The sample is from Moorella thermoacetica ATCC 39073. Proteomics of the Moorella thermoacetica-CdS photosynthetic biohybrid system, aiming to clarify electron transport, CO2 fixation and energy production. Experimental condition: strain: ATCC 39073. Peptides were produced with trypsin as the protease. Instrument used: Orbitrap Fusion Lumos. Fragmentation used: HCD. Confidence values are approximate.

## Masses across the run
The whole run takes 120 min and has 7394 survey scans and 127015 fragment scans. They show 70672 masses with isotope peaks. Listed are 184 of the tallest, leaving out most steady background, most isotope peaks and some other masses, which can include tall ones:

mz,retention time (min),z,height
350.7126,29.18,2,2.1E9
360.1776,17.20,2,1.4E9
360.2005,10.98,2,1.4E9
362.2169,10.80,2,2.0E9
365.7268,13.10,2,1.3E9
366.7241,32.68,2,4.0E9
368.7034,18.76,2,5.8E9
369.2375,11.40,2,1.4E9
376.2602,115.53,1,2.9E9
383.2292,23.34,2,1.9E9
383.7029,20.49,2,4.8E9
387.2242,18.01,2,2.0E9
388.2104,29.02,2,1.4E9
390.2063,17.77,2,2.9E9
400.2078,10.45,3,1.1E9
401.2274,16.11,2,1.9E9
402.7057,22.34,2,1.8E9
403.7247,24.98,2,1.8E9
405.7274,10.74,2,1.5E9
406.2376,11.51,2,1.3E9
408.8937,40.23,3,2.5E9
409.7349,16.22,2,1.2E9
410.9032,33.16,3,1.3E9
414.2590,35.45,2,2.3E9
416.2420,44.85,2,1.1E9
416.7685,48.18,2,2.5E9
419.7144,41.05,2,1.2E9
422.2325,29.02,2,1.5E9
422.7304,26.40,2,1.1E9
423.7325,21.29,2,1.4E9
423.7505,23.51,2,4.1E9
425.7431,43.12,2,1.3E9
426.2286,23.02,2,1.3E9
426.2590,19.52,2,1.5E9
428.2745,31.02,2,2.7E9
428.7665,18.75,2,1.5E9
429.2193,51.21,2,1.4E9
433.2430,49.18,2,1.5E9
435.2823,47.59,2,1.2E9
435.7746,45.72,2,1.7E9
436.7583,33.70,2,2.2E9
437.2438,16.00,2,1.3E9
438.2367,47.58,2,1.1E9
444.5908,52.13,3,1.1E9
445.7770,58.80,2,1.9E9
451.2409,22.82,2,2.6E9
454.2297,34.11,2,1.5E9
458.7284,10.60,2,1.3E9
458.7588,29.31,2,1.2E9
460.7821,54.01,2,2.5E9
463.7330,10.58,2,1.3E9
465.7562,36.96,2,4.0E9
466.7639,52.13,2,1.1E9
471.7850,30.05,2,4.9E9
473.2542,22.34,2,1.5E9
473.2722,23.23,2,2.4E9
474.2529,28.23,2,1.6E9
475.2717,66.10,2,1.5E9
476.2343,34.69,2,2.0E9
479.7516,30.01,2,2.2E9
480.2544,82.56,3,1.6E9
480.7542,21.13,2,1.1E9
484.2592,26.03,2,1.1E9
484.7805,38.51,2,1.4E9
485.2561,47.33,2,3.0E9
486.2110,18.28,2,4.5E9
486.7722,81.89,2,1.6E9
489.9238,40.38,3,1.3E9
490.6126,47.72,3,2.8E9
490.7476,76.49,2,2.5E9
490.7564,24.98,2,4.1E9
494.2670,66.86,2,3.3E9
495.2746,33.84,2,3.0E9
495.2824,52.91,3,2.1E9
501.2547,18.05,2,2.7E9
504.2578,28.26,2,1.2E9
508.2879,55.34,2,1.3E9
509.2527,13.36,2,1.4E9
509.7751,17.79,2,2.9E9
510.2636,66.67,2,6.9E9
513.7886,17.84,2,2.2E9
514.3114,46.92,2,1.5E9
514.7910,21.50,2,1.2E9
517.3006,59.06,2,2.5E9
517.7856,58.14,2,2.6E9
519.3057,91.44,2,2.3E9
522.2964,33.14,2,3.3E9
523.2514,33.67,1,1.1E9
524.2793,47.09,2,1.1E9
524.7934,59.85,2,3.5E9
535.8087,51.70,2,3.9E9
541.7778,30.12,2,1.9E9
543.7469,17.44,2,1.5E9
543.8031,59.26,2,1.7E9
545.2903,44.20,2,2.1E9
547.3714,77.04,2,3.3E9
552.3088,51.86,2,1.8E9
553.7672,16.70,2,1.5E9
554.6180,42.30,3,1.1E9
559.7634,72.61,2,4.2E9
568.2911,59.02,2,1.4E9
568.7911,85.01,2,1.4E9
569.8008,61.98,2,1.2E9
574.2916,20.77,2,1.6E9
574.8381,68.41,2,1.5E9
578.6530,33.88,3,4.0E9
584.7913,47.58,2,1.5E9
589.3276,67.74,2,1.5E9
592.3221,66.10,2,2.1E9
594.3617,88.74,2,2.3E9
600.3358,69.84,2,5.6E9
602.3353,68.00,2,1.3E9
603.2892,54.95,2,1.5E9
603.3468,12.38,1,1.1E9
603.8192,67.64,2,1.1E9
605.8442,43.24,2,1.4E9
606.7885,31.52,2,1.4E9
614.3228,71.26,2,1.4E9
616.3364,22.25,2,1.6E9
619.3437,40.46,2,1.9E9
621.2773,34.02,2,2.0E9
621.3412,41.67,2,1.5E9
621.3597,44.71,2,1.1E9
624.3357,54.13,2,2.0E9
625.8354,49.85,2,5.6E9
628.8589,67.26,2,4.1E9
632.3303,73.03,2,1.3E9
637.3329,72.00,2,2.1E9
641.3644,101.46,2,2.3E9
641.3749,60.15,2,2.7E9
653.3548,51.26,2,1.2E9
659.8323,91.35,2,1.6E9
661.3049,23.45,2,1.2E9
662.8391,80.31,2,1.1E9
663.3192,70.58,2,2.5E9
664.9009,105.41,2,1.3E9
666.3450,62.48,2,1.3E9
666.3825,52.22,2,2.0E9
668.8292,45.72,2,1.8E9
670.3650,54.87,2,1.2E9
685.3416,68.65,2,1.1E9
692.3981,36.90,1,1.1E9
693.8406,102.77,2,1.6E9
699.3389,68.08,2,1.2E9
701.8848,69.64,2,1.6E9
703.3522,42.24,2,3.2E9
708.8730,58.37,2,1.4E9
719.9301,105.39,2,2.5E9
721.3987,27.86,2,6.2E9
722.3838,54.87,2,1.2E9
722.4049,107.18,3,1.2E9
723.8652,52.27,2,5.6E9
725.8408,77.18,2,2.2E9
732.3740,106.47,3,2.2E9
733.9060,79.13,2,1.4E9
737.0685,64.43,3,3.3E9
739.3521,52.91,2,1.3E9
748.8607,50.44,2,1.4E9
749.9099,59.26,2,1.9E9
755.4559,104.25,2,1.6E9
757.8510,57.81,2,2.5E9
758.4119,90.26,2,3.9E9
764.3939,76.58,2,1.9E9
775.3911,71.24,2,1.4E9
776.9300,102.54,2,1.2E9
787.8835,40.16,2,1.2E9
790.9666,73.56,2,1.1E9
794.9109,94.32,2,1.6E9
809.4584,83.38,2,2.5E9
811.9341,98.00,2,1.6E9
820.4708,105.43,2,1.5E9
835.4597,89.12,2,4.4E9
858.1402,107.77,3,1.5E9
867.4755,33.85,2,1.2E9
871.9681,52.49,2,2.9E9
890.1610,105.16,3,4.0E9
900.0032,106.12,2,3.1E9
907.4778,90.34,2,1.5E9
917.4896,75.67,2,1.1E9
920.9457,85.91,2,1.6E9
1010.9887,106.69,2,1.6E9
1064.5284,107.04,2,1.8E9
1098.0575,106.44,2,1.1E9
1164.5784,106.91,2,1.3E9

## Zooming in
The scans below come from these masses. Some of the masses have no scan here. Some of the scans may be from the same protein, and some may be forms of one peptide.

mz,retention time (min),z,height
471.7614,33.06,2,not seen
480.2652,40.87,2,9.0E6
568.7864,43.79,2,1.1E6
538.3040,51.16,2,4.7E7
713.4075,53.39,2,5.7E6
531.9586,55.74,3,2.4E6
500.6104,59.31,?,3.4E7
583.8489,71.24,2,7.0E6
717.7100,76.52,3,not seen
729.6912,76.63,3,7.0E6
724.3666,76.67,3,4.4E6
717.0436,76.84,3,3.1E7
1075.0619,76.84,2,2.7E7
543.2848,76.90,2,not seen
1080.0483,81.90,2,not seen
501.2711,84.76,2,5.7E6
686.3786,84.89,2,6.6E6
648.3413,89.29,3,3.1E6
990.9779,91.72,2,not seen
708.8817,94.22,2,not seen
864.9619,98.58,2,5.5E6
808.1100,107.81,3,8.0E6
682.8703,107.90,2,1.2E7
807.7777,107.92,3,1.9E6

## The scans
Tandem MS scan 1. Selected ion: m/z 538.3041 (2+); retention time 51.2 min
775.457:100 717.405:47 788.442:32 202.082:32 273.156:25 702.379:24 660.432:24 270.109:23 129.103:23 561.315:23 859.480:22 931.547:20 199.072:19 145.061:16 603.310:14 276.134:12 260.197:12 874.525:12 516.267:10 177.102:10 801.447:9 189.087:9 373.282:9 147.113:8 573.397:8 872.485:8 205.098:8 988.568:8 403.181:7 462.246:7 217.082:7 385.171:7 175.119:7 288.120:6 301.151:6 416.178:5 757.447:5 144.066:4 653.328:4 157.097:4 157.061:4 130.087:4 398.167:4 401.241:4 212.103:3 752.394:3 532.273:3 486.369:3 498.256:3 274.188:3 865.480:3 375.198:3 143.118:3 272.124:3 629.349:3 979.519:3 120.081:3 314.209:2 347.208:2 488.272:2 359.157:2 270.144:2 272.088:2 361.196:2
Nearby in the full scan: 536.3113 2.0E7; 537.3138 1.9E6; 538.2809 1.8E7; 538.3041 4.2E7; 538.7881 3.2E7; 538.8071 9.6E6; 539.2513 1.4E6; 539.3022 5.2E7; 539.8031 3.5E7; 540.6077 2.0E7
Peptide call: SGGVDSSLLLK (prob. 0.99)
Annotation: y1-H2O = 129.103 | y1-NH3 = 130.087 | b2 = 145.061 | y1 = 147.113 | b3 = 202.082 | y2 = 260.197 | int. GVD = 272.124 | a4 = 273.156 | b4 = 301.151 | int. SLL = 314.209 | int. GVDS = 359.157 | y3 = 373.282 | b5-H2O = 398.167 | int. SSLL = 401.241 | int. DSSL = 403.181 | b5 = 416.178 | y4 = 486.369 | y5 = 573.397 | y6 = 660.432 | y7-H2O = 757.447 | y7 = 775.457 | y8 = 874.525 | y9 = 931.547 | y10 = 988.568

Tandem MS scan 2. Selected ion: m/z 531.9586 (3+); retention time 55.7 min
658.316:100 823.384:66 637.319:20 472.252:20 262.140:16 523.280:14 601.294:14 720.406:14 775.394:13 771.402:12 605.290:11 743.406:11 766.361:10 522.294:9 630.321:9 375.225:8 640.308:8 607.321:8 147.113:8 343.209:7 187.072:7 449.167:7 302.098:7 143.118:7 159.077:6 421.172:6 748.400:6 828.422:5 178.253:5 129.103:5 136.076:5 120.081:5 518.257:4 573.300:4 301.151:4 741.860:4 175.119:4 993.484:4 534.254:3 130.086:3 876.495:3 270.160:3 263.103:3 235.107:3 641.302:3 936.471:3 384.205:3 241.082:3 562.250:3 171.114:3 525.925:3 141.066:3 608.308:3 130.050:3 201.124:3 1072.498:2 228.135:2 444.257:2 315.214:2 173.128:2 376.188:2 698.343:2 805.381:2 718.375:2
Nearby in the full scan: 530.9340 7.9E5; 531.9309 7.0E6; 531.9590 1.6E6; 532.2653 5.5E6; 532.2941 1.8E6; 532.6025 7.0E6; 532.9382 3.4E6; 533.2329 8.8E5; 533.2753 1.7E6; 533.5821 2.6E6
Peptide call: AHEVLGLVGLSGEGQK (prob. 0.90)
Annotation: y1-H2O = 129.103 | y1-NH3 = 130.086 | y1 = 147.113 | y5 = 518.257 | y6 = 605.290 | b6 = 607.321 | y7 = 718.375 | b7 = 720.406 | y8 = 775.394 | b9 = 876.495
Likely also present: RSVEEGLGEDFIDK/3 at m/z 531.93, with y2 = 262.140 | b3 = 343.209 | y3 = 375.225 | b4 = 472.252 | y4 = 522.294 | b5 = 601.294 | y5 = 637.319 | b6 = 658.316 | y6 = 766.361 | b7 = 771.402 | y7 = 823.384 | b8 = 828.422 | y8 = 936.471 | y9 = 993.484 | b10 = 1072.498

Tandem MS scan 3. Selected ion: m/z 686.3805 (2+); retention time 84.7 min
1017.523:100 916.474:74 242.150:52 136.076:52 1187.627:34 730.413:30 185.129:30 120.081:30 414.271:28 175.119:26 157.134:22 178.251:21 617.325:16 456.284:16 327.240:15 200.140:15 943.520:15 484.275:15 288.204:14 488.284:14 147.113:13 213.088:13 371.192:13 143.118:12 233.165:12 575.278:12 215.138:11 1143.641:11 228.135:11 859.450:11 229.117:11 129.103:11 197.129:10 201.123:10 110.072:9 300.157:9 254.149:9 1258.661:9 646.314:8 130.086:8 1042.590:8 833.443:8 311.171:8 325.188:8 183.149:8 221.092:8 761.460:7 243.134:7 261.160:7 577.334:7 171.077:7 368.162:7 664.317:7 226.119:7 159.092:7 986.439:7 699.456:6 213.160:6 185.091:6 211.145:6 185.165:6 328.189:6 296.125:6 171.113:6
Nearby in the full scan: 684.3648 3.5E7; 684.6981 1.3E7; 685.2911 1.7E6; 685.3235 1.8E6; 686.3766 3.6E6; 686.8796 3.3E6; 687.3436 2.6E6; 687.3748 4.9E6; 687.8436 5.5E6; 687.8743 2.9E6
Peptide call: LAGLTGELEAELR (prob. 0.99)
Annotation: int. GL-CO = 143.118 | a2 = 157.134 | int. GL = 171.113 | y1 = 175.119 | b2 = 185.129 | int. LT-H2O = 197.129 | int. LT = 215.138 | b3 = 242.150 | int. EL = 243.134 | y2 = 288.204 | int. GEL = 300.157 | b5 = 456.284 | y4 = 488.284 | y5 = 617.325 | y6 = 730.413 | y7 = 859.450 | y8 = 916.474 | y9 = 1017.523 | y11 = 1187.627 | y12 = 1258.661

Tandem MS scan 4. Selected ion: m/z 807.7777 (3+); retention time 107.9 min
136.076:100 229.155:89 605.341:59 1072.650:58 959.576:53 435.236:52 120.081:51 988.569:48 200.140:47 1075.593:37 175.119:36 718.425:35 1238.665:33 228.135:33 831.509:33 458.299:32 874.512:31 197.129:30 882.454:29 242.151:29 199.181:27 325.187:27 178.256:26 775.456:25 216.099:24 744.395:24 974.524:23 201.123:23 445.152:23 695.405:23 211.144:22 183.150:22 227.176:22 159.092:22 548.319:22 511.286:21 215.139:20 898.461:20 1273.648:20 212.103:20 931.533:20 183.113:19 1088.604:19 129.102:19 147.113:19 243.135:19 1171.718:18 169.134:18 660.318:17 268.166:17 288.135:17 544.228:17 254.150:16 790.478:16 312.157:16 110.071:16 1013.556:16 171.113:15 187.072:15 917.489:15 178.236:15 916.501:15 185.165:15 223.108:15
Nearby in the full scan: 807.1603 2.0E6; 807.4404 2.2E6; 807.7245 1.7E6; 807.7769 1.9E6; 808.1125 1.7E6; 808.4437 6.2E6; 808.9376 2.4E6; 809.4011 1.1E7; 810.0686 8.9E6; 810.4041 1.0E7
Compared with scan 1, this peptide measures about 1345.72 Da heavier. Shared peaks include scan 1's y1, y7 and y10.
Peptide call: NLTELESILVAYSGGVDSSLLLK (prob. 0.90)
Annotation: y1-H2O = 129.102 | Y immonium = 136.076 | y1 = 147.113 | a2 = 200.140 | b2 = 228.135 | b3-NH3 = 312.157 | y7 = 775.456 | b8-H2O = 882.454 | y18-NH3^2 = 917.489 | y10 = 988.569 | b9 = 1013.556 | y11 = 1075.593 | y12 = 1238.665

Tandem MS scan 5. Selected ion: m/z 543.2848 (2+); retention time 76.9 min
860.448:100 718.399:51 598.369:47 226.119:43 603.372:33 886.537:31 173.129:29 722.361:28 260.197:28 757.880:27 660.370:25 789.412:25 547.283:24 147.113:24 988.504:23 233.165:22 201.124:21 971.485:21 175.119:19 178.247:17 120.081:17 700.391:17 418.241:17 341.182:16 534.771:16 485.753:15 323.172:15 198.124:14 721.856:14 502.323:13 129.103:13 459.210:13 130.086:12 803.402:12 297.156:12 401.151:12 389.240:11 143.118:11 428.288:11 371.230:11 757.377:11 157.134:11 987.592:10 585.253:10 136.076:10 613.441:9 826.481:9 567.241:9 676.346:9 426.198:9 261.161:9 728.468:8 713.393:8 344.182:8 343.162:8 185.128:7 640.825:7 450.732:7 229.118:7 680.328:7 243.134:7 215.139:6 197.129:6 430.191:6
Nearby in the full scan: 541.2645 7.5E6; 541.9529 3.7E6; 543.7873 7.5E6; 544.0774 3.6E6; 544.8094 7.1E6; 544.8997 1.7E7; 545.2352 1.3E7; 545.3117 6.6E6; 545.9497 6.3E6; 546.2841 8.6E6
Peptide call: PQAEIEAATR (prob. 0.99)
Annotation: y1 = 175.119 | a2 = 198.124 | b2 = 226.119 | b3 = 297.156 | y4 = 418.241 | b4 = 426.198 | y9-H2O^2 = 485.753 | p-NH3^2 = 534.771 | y5 = 547.283 | y6 = 660.370 | y7 = 789.412 | y8 = 860.448 | y9-NH3 = 971.485 | y9 = 988.504

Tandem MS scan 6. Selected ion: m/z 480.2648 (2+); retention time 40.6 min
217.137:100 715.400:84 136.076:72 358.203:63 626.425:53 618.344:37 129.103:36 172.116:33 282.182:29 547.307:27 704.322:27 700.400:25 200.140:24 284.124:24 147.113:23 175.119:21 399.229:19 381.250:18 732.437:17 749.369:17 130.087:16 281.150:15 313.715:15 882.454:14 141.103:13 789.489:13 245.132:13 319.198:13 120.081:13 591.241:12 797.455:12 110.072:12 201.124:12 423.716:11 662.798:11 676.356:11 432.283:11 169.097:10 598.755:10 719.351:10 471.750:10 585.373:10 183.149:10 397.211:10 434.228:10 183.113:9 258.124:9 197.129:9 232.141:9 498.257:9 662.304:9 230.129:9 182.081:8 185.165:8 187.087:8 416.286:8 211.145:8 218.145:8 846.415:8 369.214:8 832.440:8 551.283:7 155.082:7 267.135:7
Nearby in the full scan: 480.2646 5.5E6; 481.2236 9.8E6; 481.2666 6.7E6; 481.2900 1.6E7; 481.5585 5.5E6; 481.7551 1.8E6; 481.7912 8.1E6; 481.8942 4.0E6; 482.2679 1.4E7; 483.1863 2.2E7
Peptide call: MLPADLTAK (prob. 0.99)
Annotation: y1-H2O = 129.103 | y1-NH3 = 130.087 | y1 = 147.113 | y2-H2O = 200.140 | y2-NH3 = 201.124 | a2 = 217.137 | b2 = 245.132 | int. LPA = 282.182 | int. PAD = 284.124 | y3 = 319.198 | y7^2 = 358.203 | int. LPAD = 397.211 | y4 = 432.283 | p-NH3^2 = 471.750 | int. PADLT = 498.257 | y5 = 547.307 | y6 = 618.344 | y7 = 715.400

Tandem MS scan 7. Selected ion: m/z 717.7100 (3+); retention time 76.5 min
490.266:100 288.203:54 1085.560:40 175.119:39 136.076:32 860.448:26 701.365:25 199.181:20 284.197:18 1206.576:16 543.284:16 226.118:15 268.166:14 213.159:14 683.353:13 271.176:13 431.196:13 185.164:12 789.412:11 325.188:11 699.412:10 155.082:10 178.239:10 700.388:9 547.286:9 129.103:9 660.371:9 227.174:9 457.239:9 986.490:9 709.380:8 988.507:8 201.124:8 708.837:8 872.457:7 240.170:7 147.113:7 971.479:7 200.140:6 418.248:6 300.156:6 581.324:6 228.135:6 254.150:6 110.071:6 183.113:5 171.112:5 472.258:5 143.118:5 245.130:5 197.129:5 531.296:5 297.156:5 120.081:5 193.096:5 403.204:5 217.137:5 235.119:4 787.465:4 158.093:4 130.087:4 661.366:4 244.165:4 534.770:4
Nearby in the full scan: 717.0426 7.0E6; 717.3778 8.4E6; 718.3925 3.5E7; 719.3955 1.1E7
Peptide call: VLAVTAASSTYPQAEIEAATR selected as M+2 (prob. 0.99)
Annotation: Y immonium = 136.076 | y1-NH3 = 158.093 | y1 = 175.119 | a2 = 185.164 | b2 = 213.159 | b3 = 284.197 | int. PQA = 297.156 | y10-NH3^2 = 534.770 | y10^2 = 543.284 | y5 = 547.286 | y6 = 660.371 | y7 = 789.412 | y8 = 860.448 | y9-NH3 = 971.479 | y9 = 988.507 | y10 = 1085.560

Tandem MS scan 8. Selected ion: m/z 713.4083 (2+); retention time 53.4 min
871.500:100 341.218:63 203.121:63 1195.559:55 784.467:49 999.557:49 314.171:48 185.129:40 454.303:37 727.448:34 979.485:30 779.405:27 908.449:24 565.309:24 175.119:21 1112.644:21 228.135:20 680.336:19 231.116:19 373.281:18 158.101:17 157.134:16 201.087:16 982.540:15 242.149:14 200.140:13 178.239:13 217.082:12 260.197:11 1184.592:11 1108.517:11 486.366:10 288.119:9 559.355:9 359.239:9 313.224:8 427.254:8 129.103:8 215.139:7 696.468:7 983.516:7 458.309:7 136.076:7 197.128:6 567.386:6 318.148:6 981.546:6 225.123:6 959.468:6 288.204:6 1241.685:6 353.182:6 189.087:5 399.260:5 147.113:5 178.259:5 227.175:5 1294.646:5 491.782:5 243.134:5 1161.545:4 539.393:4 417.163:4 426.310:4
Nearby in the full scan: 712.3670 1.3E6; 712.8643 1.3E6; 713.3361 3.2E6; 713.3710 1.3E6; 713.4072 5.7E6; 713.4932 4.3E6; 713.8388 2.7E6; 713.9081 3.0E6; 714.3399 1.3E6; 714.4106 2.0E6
Peptide call: LAELQSGPATVAIR (prob. 0.99)
Annotation: a2 = 157.134 | y1 = 175.119 | b2 = 185.129 | int. AE = 201.087 | int. EL-CO = 215.139 | int. EL-H2O = 225.123 | int. LQ = 242.149 | int. EL = 243.134 | y2 = 288.204 | b3 = 314.171 | y3 = 359.239 | a4 = 399.260 | b4 = 427.254 | y4 = 458.309 | y5 = 559.355 | y7 = 727.448 | y8 = 784.467 | y9 = 871.500 | y10-H2O = 981.546 | y10-NH3 = 982.540 | y10 = 999.557 | y11 = 1112.644 | y12 = 1241.685

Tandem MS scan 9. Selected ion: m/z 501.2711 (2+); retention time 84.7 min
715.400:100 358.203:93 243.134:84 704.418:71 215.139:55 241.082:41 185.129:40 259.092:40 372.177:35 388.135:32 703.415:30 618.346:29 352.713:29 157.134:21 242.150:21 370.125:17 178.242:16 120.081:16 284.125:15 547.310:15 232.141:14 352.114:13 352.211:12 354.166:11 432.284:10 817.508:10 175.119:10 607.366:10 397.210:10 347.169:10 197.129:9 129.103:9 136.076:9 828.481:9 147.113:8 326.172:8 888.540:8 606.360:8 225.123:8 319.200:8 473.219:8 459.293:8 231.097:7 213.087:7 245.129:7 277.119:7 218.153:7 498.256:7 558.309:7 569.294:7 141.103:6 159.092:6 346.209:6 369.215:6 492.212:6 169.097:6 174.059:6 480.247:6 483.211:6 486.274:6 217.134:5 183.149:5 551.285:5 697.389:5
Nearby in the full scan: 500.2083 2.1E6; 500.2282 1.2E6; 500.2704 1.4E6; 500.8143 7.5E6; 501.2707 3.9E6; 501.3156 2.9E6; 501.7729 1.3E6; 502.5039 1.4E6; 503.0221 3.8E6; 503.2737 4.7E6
Relative to scan 6, this peptide measures about 42.01 Da heavier. The peaks in common include that scan's y1, y3, y4, y5, y6, y7 and y7^2.
Peptide call: (ac)-MLPADLTAK (prob. 0.99)
Annotation: y1-H2O = 129.103 | y1 = 147.113 | b1 = 174.059 | y2 = 218.153 | int. PAD = 284.125 | y3 = 319.200 | y7^2 = 358.203 | int. LPAD = 397.210 | y4 = 432.284 | int. PADLT = 498.256 | y5 = 547.310 | int. PADLTA = 569.294 | y6 = 618.346 | y7-H2O = 697.389 | y7 = 715.400 | y8 = 828.481
Likely also present: LALPFLQAK/2 at m/z 500.81, with b2 = 185.129 | y3 = 346.209 | y4 = 459.293 | y5 = 606.360 | y6 = 703.415

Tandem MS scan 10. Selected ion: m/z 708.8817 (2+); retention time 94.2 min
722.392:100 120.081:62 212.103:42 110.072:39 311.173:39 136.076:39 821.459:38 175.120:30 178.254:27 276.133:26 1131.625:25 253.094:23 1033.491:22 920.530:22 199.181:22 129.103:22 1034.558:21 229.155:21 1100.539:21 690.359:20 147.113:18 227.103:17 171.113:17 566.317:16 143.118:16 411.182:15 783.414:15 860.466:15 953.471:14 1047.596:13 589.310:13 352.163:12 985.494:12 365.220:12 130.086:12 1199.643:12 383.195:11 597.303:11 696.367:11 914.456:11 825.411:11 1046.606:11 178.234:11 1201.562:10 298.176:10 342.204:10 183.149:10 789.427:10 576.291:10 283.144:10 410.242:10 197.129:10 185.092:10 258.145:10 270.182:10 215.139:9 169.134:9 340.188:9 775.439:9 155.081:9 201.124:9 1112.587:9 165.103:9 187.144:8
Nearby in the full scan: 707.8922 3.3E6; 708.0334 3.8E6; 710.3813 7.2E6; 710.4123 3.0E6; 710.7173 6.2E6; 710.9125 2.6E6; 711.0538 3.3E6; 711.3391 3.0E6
Peptide call: DGLPNVVPMTFVK (prob. 0.99)
Annotation: F immonium = 120.081 | y1-H2O = 129.103 | y1-NH3 = 130.086 | y1 = 147.113 | y2-NH3 = 229.155 | a3 = 258.145 | int. PNV = 311.173 | b4 = 383.195 | int. PNVV = 410.242 | y10^2 = 566.317 | y6 = 722.392 | y7 = 821.459 | y8 = 920.530 | y10 = 1131.625

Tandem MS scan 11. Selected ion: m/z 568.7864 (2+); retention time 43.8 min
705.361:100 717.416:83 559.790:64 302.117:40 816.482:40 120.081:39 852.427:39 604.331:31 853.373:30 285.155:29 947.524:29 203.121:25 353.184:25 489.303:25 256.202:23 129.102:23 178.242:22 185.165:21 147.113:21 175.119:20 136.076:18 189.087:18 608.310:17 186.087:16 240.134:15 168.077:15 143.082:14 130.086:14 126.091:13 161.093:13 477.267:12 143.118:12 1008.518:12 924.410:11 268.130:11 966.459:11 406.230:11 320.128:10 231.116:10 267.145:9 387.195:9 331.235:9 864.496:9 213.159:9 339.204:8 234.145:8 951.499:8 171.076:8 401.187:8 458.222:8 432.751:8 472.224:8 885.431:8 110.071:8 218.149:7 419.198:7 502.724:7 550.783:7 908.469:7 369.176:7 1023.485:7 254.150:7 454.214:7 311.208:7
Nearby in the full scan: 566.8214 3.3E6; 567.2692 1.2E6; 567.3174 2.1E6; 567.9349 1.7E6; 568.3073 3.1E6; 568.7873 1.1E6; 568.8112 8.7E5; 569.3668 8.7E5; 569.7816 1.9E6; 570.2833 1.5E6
Peptide call: QGVFPMATASK (prob. 0.90)
Annotation: F immonium = 120.081 | y1-H2O = 129.102 | y1-NH3 = 130.086 | y1 = 147.113 | b2-H2O = 168.077 | b2 = 186.087 | y2 = 234.145 | b3-H2O = 267.145 | b3-NH3 = 268.130 | b3 = 285.155 | y7^2 = 353.184 | int. PMAT = 401.187 | y4 = 406.230 | int. PMATA = 472.224 | y5 = 477.267 | p-H2O^2 = 559.790 | y6 = 608.310 | y7 = 705.361 | y8 = 852.427 | b9-H2O = 885.431 | y9 = 951.499 | y10 = 1008.518

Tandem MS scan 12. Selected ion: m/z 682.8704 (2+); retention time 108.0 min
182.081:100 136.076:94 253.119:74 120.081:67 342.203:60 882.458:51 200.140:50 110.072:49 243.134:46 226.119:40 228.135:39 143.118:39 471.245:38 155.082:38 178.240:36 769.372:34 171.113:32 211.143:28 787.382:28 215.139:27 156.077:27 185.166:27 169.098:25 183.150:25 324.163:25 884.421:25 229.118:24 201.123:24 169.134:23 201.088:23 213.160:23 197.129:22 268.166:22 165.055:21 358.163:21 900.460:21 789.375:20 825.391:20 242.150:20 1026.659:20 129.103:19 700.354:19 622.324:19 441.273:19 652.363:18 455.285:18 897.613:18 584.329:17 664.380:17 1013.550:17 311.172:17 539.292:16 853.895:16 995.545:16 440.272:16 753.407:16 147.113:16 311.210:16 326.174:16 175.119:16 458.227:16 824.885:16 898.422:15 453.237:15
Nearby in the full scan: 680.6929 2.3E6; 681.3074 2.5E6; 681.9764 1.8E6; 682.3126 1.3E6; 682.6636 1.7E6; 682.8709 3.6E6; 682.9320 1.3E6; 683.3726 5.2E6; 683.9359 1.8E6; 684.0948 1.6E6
Relative to scan 4, this peptide measures about 1056.59 Da lighter. The peaks in common include scan 4's b2 and b9. Moved by the same mass: that scan's y12 to 182.081 (y1 here).
Peptide call: NLTELESILVAY (prob. 0.99)
Annotation: Y immonium = 136.076 | y1 = 182.081 | a2 = 200.140 | b2 = 228.135 | y2 = 253.119 | b3-H2O = 311.172 | b4 = 458.227 | b6 = 700.354 | b7-H2O = 769.372 | b7 = 787.382 | b8-H2O = 882.458 | b8 = 900.460 | b9-H2O = 995.545 | b9 = 1013.550

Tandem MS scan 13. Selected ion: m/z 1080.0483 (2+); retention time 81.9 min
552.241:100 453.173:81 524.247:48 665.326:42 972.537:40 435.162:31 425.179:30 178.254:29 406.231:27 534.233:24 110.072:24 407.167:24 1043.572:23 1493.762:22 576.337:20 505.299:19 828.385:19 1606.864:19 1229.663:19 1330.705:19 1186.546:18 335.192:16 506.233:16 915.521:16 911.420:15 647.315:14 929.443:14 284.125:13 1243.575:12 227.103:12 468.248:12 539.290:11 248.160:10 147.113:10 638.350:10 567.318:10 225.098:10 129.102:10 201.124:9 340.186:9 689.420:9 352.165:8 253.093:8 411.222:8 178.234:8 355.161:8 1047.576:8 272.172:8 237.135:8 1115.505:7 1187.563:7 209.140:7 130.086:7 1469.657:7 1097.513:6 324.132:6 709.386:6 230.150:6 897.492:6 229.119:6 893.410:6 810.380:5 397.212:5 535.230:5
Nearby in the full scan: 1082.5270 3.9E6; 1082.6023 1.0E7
Peptide call: unknown
A peptide near this m/z would explain some peaks: EADHVIYTWAGPEIAVASTK/2 at m/z 1079.55, with y1 = 147.113 | y2 = 248.160 | y3 = 335.192 | y4 = 406.231 | b4 = 453.173 | y5 = 505.299 | b5 = 552.241 | y6 = 576.337 | b6 = 665.326 | y7 = 689.420 | b7 = 828.385 | y9 = 915.521 | y10 = 972.537 | y11 = 1043.572 | b10 = 1186.546 | b11 = 1243.575 | y13 = 1330.705 | y14 = 1493.762

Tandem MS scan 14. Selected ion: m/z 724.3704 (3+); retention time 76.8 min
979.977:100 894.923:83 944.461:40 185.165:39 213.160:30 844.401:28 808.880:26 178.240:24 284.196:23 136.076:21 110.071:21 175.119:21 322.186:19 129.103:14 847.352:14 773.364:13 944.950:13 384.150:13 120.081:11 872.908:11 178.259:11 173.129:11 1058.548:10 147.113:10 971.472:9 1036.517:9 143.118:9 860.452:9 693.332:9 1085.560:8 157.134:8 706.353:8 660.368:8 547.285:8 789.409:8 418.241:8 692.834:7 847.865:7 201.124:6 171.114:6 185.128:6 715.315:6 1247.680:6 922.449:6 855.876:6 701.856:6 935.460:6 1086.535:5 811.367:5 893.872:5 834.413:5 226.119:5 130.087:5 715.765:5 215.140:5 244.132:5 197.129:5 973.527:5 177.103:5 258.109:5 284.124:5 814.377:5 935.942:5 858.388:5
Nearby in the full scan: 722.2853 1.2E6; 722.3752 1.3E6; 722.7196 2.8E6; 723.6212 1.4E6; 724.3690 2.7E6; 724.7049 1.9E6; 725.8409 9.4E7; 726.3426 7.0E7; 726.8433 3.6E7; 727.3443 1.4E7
Peptide call: not identified

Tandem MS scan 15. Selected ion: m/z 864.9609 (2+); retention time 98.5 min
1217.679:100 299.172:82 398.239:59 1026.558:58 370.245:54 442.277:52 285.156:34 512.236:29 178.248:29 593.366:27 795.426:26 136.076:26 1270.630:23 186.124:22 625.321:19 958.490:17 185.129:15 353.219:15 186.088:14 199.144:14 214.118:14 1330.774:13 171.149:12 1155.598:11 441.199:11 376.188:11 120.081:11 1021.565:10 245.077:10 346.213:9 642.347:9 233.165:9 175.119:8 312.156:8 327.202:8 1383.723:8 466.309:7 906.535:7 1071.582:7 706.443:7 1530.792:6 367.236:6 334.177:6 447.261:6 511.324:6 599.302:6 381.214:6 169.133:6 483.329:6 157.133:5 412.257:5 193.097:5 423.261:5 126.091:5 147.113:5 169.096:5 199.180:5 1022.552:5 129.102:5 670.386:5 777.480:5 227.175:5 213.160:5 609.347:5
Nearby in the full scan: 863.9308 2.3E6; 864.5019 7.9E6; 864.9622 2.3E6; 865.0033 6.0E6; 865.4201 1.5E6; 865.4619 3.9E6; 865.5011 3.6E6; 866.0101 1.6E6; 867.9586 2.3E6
Peptide call: VVFLDEPTSALDPLGR (prob. 0.99)
Annotation: F immonium = 120.081 | a2 = 171.149 | y1 = 175.119 | b2 = 199.144 | b3 = 346.213 | int. FLD = 376.188 | y4 = 442.277 | y6 = 670.386 | y10 = 1026.558 | y11 = 1155.598 | y12 = 1270.630 | y13 = 1383.723 | y14 = 1530.792

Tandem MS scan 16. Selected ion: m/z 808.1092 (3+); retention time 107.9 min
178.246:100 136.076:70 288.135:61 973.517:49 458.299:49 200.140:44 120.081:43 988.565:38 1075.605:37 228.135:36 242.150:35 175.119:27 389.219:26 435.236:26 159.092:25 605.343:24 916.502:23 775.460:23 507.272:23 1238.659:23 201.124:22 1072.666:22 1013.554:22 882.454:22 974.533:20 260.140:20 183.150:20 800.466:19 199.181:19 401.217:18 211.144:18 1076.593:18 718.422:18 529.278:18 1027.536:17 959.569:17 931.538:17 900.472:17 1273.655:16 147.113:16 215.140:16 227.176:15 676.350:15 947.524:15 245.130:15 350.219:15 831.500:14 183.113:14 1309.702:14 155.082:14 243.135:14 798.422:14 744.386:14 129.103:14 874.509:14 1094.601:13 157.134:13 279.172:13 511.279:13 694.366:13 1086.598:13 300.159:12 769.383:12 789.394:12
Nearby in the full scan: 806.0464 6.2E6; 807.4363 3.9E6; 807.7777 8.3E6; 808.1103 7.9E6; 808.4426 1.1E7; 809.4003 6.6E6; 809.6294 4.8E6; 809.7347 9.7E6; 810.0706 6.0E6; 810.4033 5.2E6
Peptide call: NLTELESILVAYSGGVDSSLLLK selected as M+1 (prob. 0.99)
Annotation: y1-H2O = 129.103 | Y immonium = 136.076 | y1 = 147.113 | a2 = 200.140 | b2 = 228.135 | b7-H2O = 769.383 | y7 = 775.460 | y8 = 874.509 | b8-H2O = 882.454 | b8 = 900.472 | y9 = 931.538 | y10 = 988.565 | b9 = 1013.554 | y11 = 1075.605 | b10-H2O = 1094.601 | y12 = 1238.659 | y13 = 1309.702

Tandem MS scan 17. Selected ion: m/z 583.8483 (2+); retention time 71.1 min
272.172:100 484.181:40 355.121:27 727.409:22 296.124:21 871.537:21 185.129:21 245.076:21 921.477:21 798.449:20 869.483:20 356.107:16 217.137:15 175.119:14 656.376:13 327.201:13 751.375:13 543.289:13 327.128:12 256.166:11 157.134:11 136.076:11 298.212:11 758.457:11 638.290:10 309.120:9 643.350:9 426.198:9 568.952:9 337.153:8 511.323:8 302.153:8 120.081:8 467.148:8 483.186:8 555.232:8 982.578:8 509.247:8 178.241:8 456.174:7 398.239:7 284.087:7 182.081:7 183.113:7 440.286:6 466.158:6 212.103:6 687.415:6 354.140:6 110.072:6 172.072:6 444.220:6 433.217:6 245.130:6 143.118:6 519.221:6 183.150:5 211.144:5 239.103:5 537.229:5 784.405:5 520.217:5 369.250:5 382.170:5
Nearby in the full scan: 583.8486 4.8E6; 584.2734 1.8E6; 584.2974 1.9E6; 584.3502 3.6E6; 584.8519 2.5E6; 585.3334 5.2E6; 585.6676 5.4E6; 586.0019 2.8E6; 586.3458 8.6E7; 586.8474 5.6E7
Peptide call: LALAAALVGDPR (prob. 0.99)
Annotation: a2 = 157.134 | y1 = 175.119 | b2 = 185.129 | int. ALA = 256.166 | y2 = 272.172 | b3 = 298.212 | int. ALAA = 327.201 | b4 = 369.250 | b5 = 440.286 | y4 = 444.220 | b6 = 511.323 | y5 = 543.289 | y6 = 656.376 | y7 = 727.409 | y8 = 798.449 | y9 = 869.483
Likely also present: MLGLLEGGGYR/2 at m/z 583.31, with b2 = 245.130 | b3 = 302.153 | y5 = 509.247 | y6 = 638.290 | y7 = 751.375 | y9 = 921.477

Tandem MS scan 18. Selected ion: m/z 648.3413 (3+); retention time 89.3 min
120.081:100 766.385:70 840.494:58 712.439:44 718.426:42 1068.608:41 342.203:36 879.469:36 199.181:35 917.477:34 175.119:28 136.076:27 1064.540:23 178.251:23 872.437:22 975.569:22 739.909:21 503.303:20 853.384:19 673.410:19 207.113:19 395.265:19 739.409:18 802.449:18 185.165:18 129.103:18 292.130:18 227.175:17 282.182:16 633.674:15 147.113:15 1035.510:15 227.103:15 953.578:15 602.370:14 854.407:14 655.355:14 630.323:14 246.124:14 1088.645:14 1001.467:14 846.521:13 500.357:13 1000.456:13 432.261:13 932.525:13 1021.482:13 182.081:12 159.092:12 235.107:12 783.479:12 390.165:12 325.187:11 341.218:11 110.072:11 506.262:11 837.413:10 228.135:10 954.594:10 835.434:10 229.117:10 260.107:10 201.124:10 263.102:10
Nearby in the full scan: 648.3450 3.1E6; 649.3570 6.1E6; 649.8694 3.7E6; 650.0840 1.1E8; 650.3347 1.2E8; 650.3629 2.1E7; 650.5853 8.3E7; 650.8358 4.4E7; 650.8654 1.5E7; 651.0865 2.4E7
Peptide call: AAIHTSGQIFDEAVAWVK (prob. 0.99)
Annotation: H immonium = 110.072 | F immonium = 120.081 | y1-H2O = 129.103 | y1 = 147.113 | W immonium = 159.092 | y3 = 432.261 | y4 = 503.303 | y5 = 602.370 | y6 = 673.410 | b8 = 766.385 | y7 = 802.449 | y15-H2O^2 = 835.434 | b9 = 879.469 | y8 = 917.477 | y9 = 1064.540
Likely also present: LLDLGAPDIIVR/2 at m/z 647.89, with y1 = 175.119 | b2 = 227.175 | b3 = 342.203 | y4 = 500.357 | y6 = 712.439 | y7 = 783.479 | y8 = 840.494 | y9 = 953.578 | y10 = 1068.608

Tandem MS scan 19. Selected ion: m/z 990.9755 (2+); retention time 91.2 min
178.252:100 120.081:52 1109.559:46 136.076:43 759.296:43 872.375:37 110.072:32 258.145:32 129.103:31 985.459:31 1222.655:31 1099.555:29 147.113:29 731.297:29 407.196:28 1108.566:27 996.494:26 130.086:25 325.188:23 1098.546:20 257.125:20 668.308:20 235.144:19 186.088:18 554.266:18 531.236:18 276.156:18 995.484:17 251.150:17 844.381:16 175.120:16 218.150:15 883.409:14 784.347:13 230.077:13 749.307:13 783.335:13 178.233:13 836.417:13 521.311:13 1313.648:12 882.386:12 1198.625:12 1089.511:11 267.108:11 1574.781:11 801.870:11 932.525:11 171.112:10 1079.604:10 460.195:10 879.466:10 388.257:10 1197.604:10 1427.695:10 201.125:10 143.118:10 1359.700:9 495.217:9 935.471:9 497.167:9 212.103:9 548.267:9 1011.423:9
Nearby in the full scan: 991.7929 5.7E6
Peptide call: VYDDEHLLIVDNFMEK selected as M+1 (prob. 0.99)
Annotation: H immonium = 110.072 | F immonium = 120.081 | y1-H2O = 129.103 | y1-NH3 = 130.086 | Y immonium = 136.076 | y1 = 147.113 | int. DN = 230.077 | a2 = 235.144 | int. HL = 251.150 | y2-H2O = 258.145 | int. EH = 267.108 | y2 = 276.156 | y3 = 407.196 | int. DEHL = 495.217 | y4 = 554.266 | y5 = 668.308 | a6 = 731.297 | b6 = 759.296 | y6 = 783.335 | b14-NH3^2 = 844.381 | b7 = 872.375 | b8 = 985.459 | y8 = 995.484 | y8 13C = 996.494 | b9 = 1098.546 | b9 13C = 1099.555 | y9 = 1108.566 | b10 = 1197.604

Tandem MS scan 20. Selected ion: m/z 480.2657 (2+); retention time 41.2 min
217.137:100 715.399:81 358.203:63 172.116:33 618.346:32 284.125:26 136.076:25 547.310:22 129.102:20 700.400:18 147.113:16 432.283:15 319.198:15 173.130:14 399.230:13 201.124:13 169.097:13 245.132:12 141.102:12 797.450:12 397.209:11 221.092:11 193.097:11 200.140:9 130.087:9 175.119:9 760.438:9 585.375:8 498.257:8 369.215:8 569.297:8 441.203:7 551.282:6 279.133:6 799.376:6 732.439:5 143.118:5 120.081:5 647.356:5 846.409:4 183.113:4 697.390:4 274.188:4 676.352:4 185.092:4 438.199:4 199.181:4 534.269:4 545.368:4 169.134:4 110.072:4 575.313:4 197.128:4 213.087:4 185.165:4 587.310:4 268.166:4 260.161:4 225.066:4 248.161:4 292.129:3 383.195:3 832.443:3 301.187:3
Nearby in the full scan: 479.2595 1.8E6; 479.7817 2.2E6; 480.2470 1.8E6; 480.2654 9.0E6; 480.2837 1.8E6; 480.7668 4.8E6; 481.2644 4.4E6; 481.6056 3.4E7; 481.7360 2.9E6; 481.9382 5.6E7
Same precursor as scan 6. Recurring here: scan 6's b2, y1, y3, y4, y5, y6, y7 and y7^2.
Peptide call: MLPADLTAK (prob. 0.99)
Annotation: y1-H2O = 129.102 | y1-NH3 = 130.087 | int. PA-CO = 141.102 | y1 = 147.113 | int. PA = 169.097 | y2-H2O = 200.140 | y2-NH3 = 201.124 | a2 = 217.137 | b2 = 245.132 | int. PAD = 284.125 | y3-H2O = 301.187 | y3 = 319.198 | y7^2 = 358.203 | int. LPAD = 397.209 | y4 = 432.283 | int. PADLT = 498.257 | y5 = 547.310 | int. PADLTA = 569.297 | y6 = 618.346 | y7-H2O = 697.390 | y7 = 715.399

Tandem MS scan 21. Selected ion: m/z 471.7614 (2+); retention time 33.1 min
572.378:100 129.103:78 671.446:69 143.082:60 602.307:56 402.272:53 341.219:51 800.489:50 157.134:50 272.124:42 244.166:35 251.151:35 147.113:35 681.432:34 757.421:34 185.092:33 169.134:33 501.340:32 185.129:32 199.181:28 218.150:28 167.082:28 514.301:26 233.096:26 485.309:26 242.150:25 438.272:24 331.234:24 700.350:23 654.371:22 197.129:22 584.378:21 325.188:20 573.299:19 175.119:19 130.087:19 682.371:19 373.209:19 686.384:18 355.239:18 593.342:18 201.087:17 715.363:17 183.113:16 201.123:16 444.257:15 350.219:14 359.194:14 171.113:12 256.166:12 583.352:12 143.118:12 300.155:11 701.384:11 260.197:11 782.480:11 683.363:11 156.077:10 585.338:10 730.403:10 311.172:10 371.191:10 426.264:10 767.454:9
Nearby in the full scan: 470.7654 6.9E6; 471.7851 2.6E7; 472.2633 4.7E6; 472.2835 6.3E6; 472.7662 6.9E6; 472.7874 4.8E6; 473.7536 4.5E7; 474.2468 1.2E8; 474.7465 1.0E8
Peptide call: EMPVLQPK selected as M+1 (prob. 0.80)
Annotation: y1-H2O = 129.103 | y1-NH3 = 130.087 | y1 = 147.113 | a2 = 233.096 | y2 = 244.166 | y6^2 = 341.219 | y4 = 485.309 | y5 = 584.378 | y6 = 681.432

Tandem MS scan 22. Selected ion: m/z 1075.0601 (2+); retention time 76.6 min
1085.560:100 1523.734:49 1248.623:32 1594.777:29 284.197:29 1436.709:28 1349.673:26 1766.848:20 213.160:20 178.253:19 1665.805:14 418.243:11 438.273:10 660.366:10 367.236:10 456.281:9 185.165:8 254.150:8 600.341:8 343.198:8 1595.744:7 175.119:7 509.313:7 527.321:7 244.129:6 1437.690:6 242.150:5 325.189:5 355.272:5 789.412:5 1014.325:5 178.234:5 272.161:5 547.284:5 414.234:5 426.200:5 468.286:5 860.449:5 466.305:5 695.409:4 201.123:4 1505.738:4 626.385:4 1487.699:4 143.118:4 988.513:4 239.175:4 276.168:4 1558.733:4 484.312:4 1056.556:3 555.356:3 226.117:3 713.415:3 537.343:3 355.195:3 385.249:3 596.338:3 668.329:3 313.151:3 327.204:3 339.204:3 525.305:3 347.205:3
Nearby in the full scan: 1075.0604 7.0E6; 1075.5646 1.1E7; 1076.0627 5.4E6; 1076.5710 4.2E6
Compared with scan 5, this peptide measures about 1063.55 Da heavier. The peaks in common include that scan's y1, y4, y5, y6, y7, y8 and y9.
Peptide call: VLAVTAASSTYPQAEIEAATR (prob. 0.99)
Annotation: y1 = 175.119 | a2 = 185.165 | int. VT = 201.123 | b2 = 213.160 | int. PQ = 226.117 | int. TAA = 244.129 | int. AVT-H2O = 254.150 | int. AVT = 272.161 | y2 = 276.168 | b3 = 284.197 | int. AVTA = 343.198 | y3 = 347.205 | y4 = 418.243 | int. PQAE = 426.200 | b5-H2O = 466.305 | b5 = 484.312 | b6-H2O = 537.343 | y5 = 547.284 | b6 = 555.356 | b7 = 626.385 | y6 = 660.366 | int. PQAEIE = 668.329 | b8-H2O = 695.409 | b8 = 713.415 | y7 = 789.412 | y8 = 860.449 | y9 = 988.513 | y10 = 1085.560 | y11 = 1248.623 | y12 = 1349.673 | y13 = 1436.709 | y14-H2O = 1505.738 | y14 = 1523.734 | y15 = 1594.777 | y16 = 1665.805 | y17 = 1766.848

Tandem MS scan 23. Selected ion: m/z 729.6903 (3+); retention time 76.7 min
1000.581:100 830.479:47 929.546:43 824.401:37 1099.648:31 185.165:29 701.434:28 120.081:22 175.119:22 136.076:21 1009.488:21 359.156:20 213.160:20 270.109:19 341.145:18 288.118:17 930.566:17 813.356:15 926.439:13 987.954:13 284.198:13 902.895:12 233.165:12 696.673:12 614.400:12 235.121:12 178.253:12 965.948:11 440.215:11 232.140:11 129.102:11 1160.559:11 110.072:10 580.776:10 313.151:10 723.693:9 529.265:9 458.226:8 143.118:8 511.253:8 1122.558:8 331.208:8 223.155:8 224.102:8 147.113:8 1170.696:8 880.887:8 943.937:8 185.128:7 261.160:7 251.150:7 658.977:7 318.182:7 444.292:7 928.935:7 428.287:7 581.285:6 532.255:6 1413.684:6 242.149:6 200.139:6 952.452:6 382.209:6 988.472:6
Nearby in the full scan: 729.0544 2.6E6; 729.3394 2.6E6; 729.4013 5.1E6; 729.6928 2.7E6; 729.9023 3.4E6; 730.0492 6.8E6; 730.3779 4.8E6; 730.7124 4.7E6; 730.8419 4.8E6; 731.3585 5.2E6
Peptide call: unassigned

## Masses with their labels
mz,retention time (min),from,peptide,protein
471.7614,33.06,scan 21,EMPVLQPK selected as M+1 (uncertain),"Pyridoxamine 5'-phosphate oxidase-related, FMN-binding protein (Q2RIK0), if the peptide is right"
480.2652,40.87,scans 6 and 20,MLPADLTAK,NH(3)-dependent NAD(+) synthetase (Q2RFJ6)
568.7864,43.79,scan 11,QGVFPMATASK,"Pyridoxamine 5'-phosphate oxidase-related, FMN-binding protein (Q2RIK0)"
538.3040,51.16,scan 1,SGGVDSSLLLK,NH(3)-dependent NAD(+) synthetase (Q2RFJ6)
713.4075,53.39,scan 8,LAELQSGPATVAIR,ABC transporter related protein (Q2RJW4)
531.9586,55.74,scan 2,AHEVLGLVGLSGEGQK,ABC transporter related protein (Q2RJW4)
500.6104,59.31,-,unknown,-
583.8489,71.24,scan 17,LALAAALVGDPR,ABC transporter related protein (Q2RJW4)
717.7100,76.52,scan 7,VLAVTAASSTYPQAEIEAATR selected as M+2,NH(3)-dependent NAD(+) synthetase (Q2RFJ6)
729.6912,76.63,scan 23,unknown,-
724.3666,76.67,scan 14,unknown,-
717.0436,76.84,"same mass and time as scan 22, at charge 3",VLAVTAASSTYPQAEIEAATR,NH(3)-dependent NAD(+) synthetase (Q2RFJ6)
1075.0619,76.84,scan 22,VLAVTAASSTYPQAEIEAATR,NH(3)-dependent NAD(+) synthetase (Q2RFJ6)
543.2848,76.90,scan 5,PQAEIEAATR,NH(3)-dependent NAD(+) synthetase (Q2RFJ6)
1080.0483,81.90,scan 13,unknown,-
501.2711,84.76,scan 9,(ac)-MLPADLTAK,NH(3)-dependent NAD(+) synthetase (Q2RFJ6)
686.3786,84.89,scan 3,LAGLTGELEAELR,ABC transporter related protein (Q2RJW4)
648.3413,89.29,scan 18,AAIHTSGQIFDEAVAWVK,"Pyridoxamine 5'-phosphate oxidase-related, FMN-binding protein (Q2RIK0)"
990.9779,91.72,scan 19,VYDDEHLLIVDNFMEK selected as M+1,"Pyridoxamine 5'-phosphate oxidase-related, FMN-binding protein (Q2RIK0)"
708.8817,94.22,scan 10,DGLPNVVPMTFVK,"Pyridoxamine 5'-phosphate oxidase-related, FMN-binding protein (Q2RIK0)"
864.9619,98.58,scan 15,VVFLDEPTSALDPLGR,ABC transporter related protein (Q2RJW4)
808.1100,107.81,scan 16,NLTELESILVAYSGGVDSSLLLK selected as M+1,NH(3)-dependent NAD(+) synthetase (Q2RFJ6)
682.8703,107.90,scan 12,NLTELESILVAY,NH(3)-dependent NAD(+) synthetase (Q2RFJ6)
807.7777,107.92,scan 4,NLTELESILVAYSGGVDSSLLLK,NH(3)-dependent NAD(+) synthetase (Q2RFJ6)

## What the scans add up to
- Scans 1, 4, 5, 6, 7, 9, 12, 16, 20 and 22: 6 peptides of NH(3)-dependent NAD(+) synthetase (Moth_2511, Q2RFJ6). These scans cover residues 1-9, 16-38 and 47-67 of its 271 residues.
- Scans 2, 3, 8, 15 and 17: 5 peptides of ABC transporter related protein (Moth_0960, Q2RJW4). These scans cover residues 113-128, 141-168 and 216-242 of its 305 residues.
- Scans 10, 11, 18 and 19: 4 peptides of Pyridoxamine 5'-phosphate oxidase-related, FMN-binding protein (Moth_1426, Q2RIK0). These scans cover residues 15-54 and 84-101 of its 133 residues. Scan 21 may belong here too.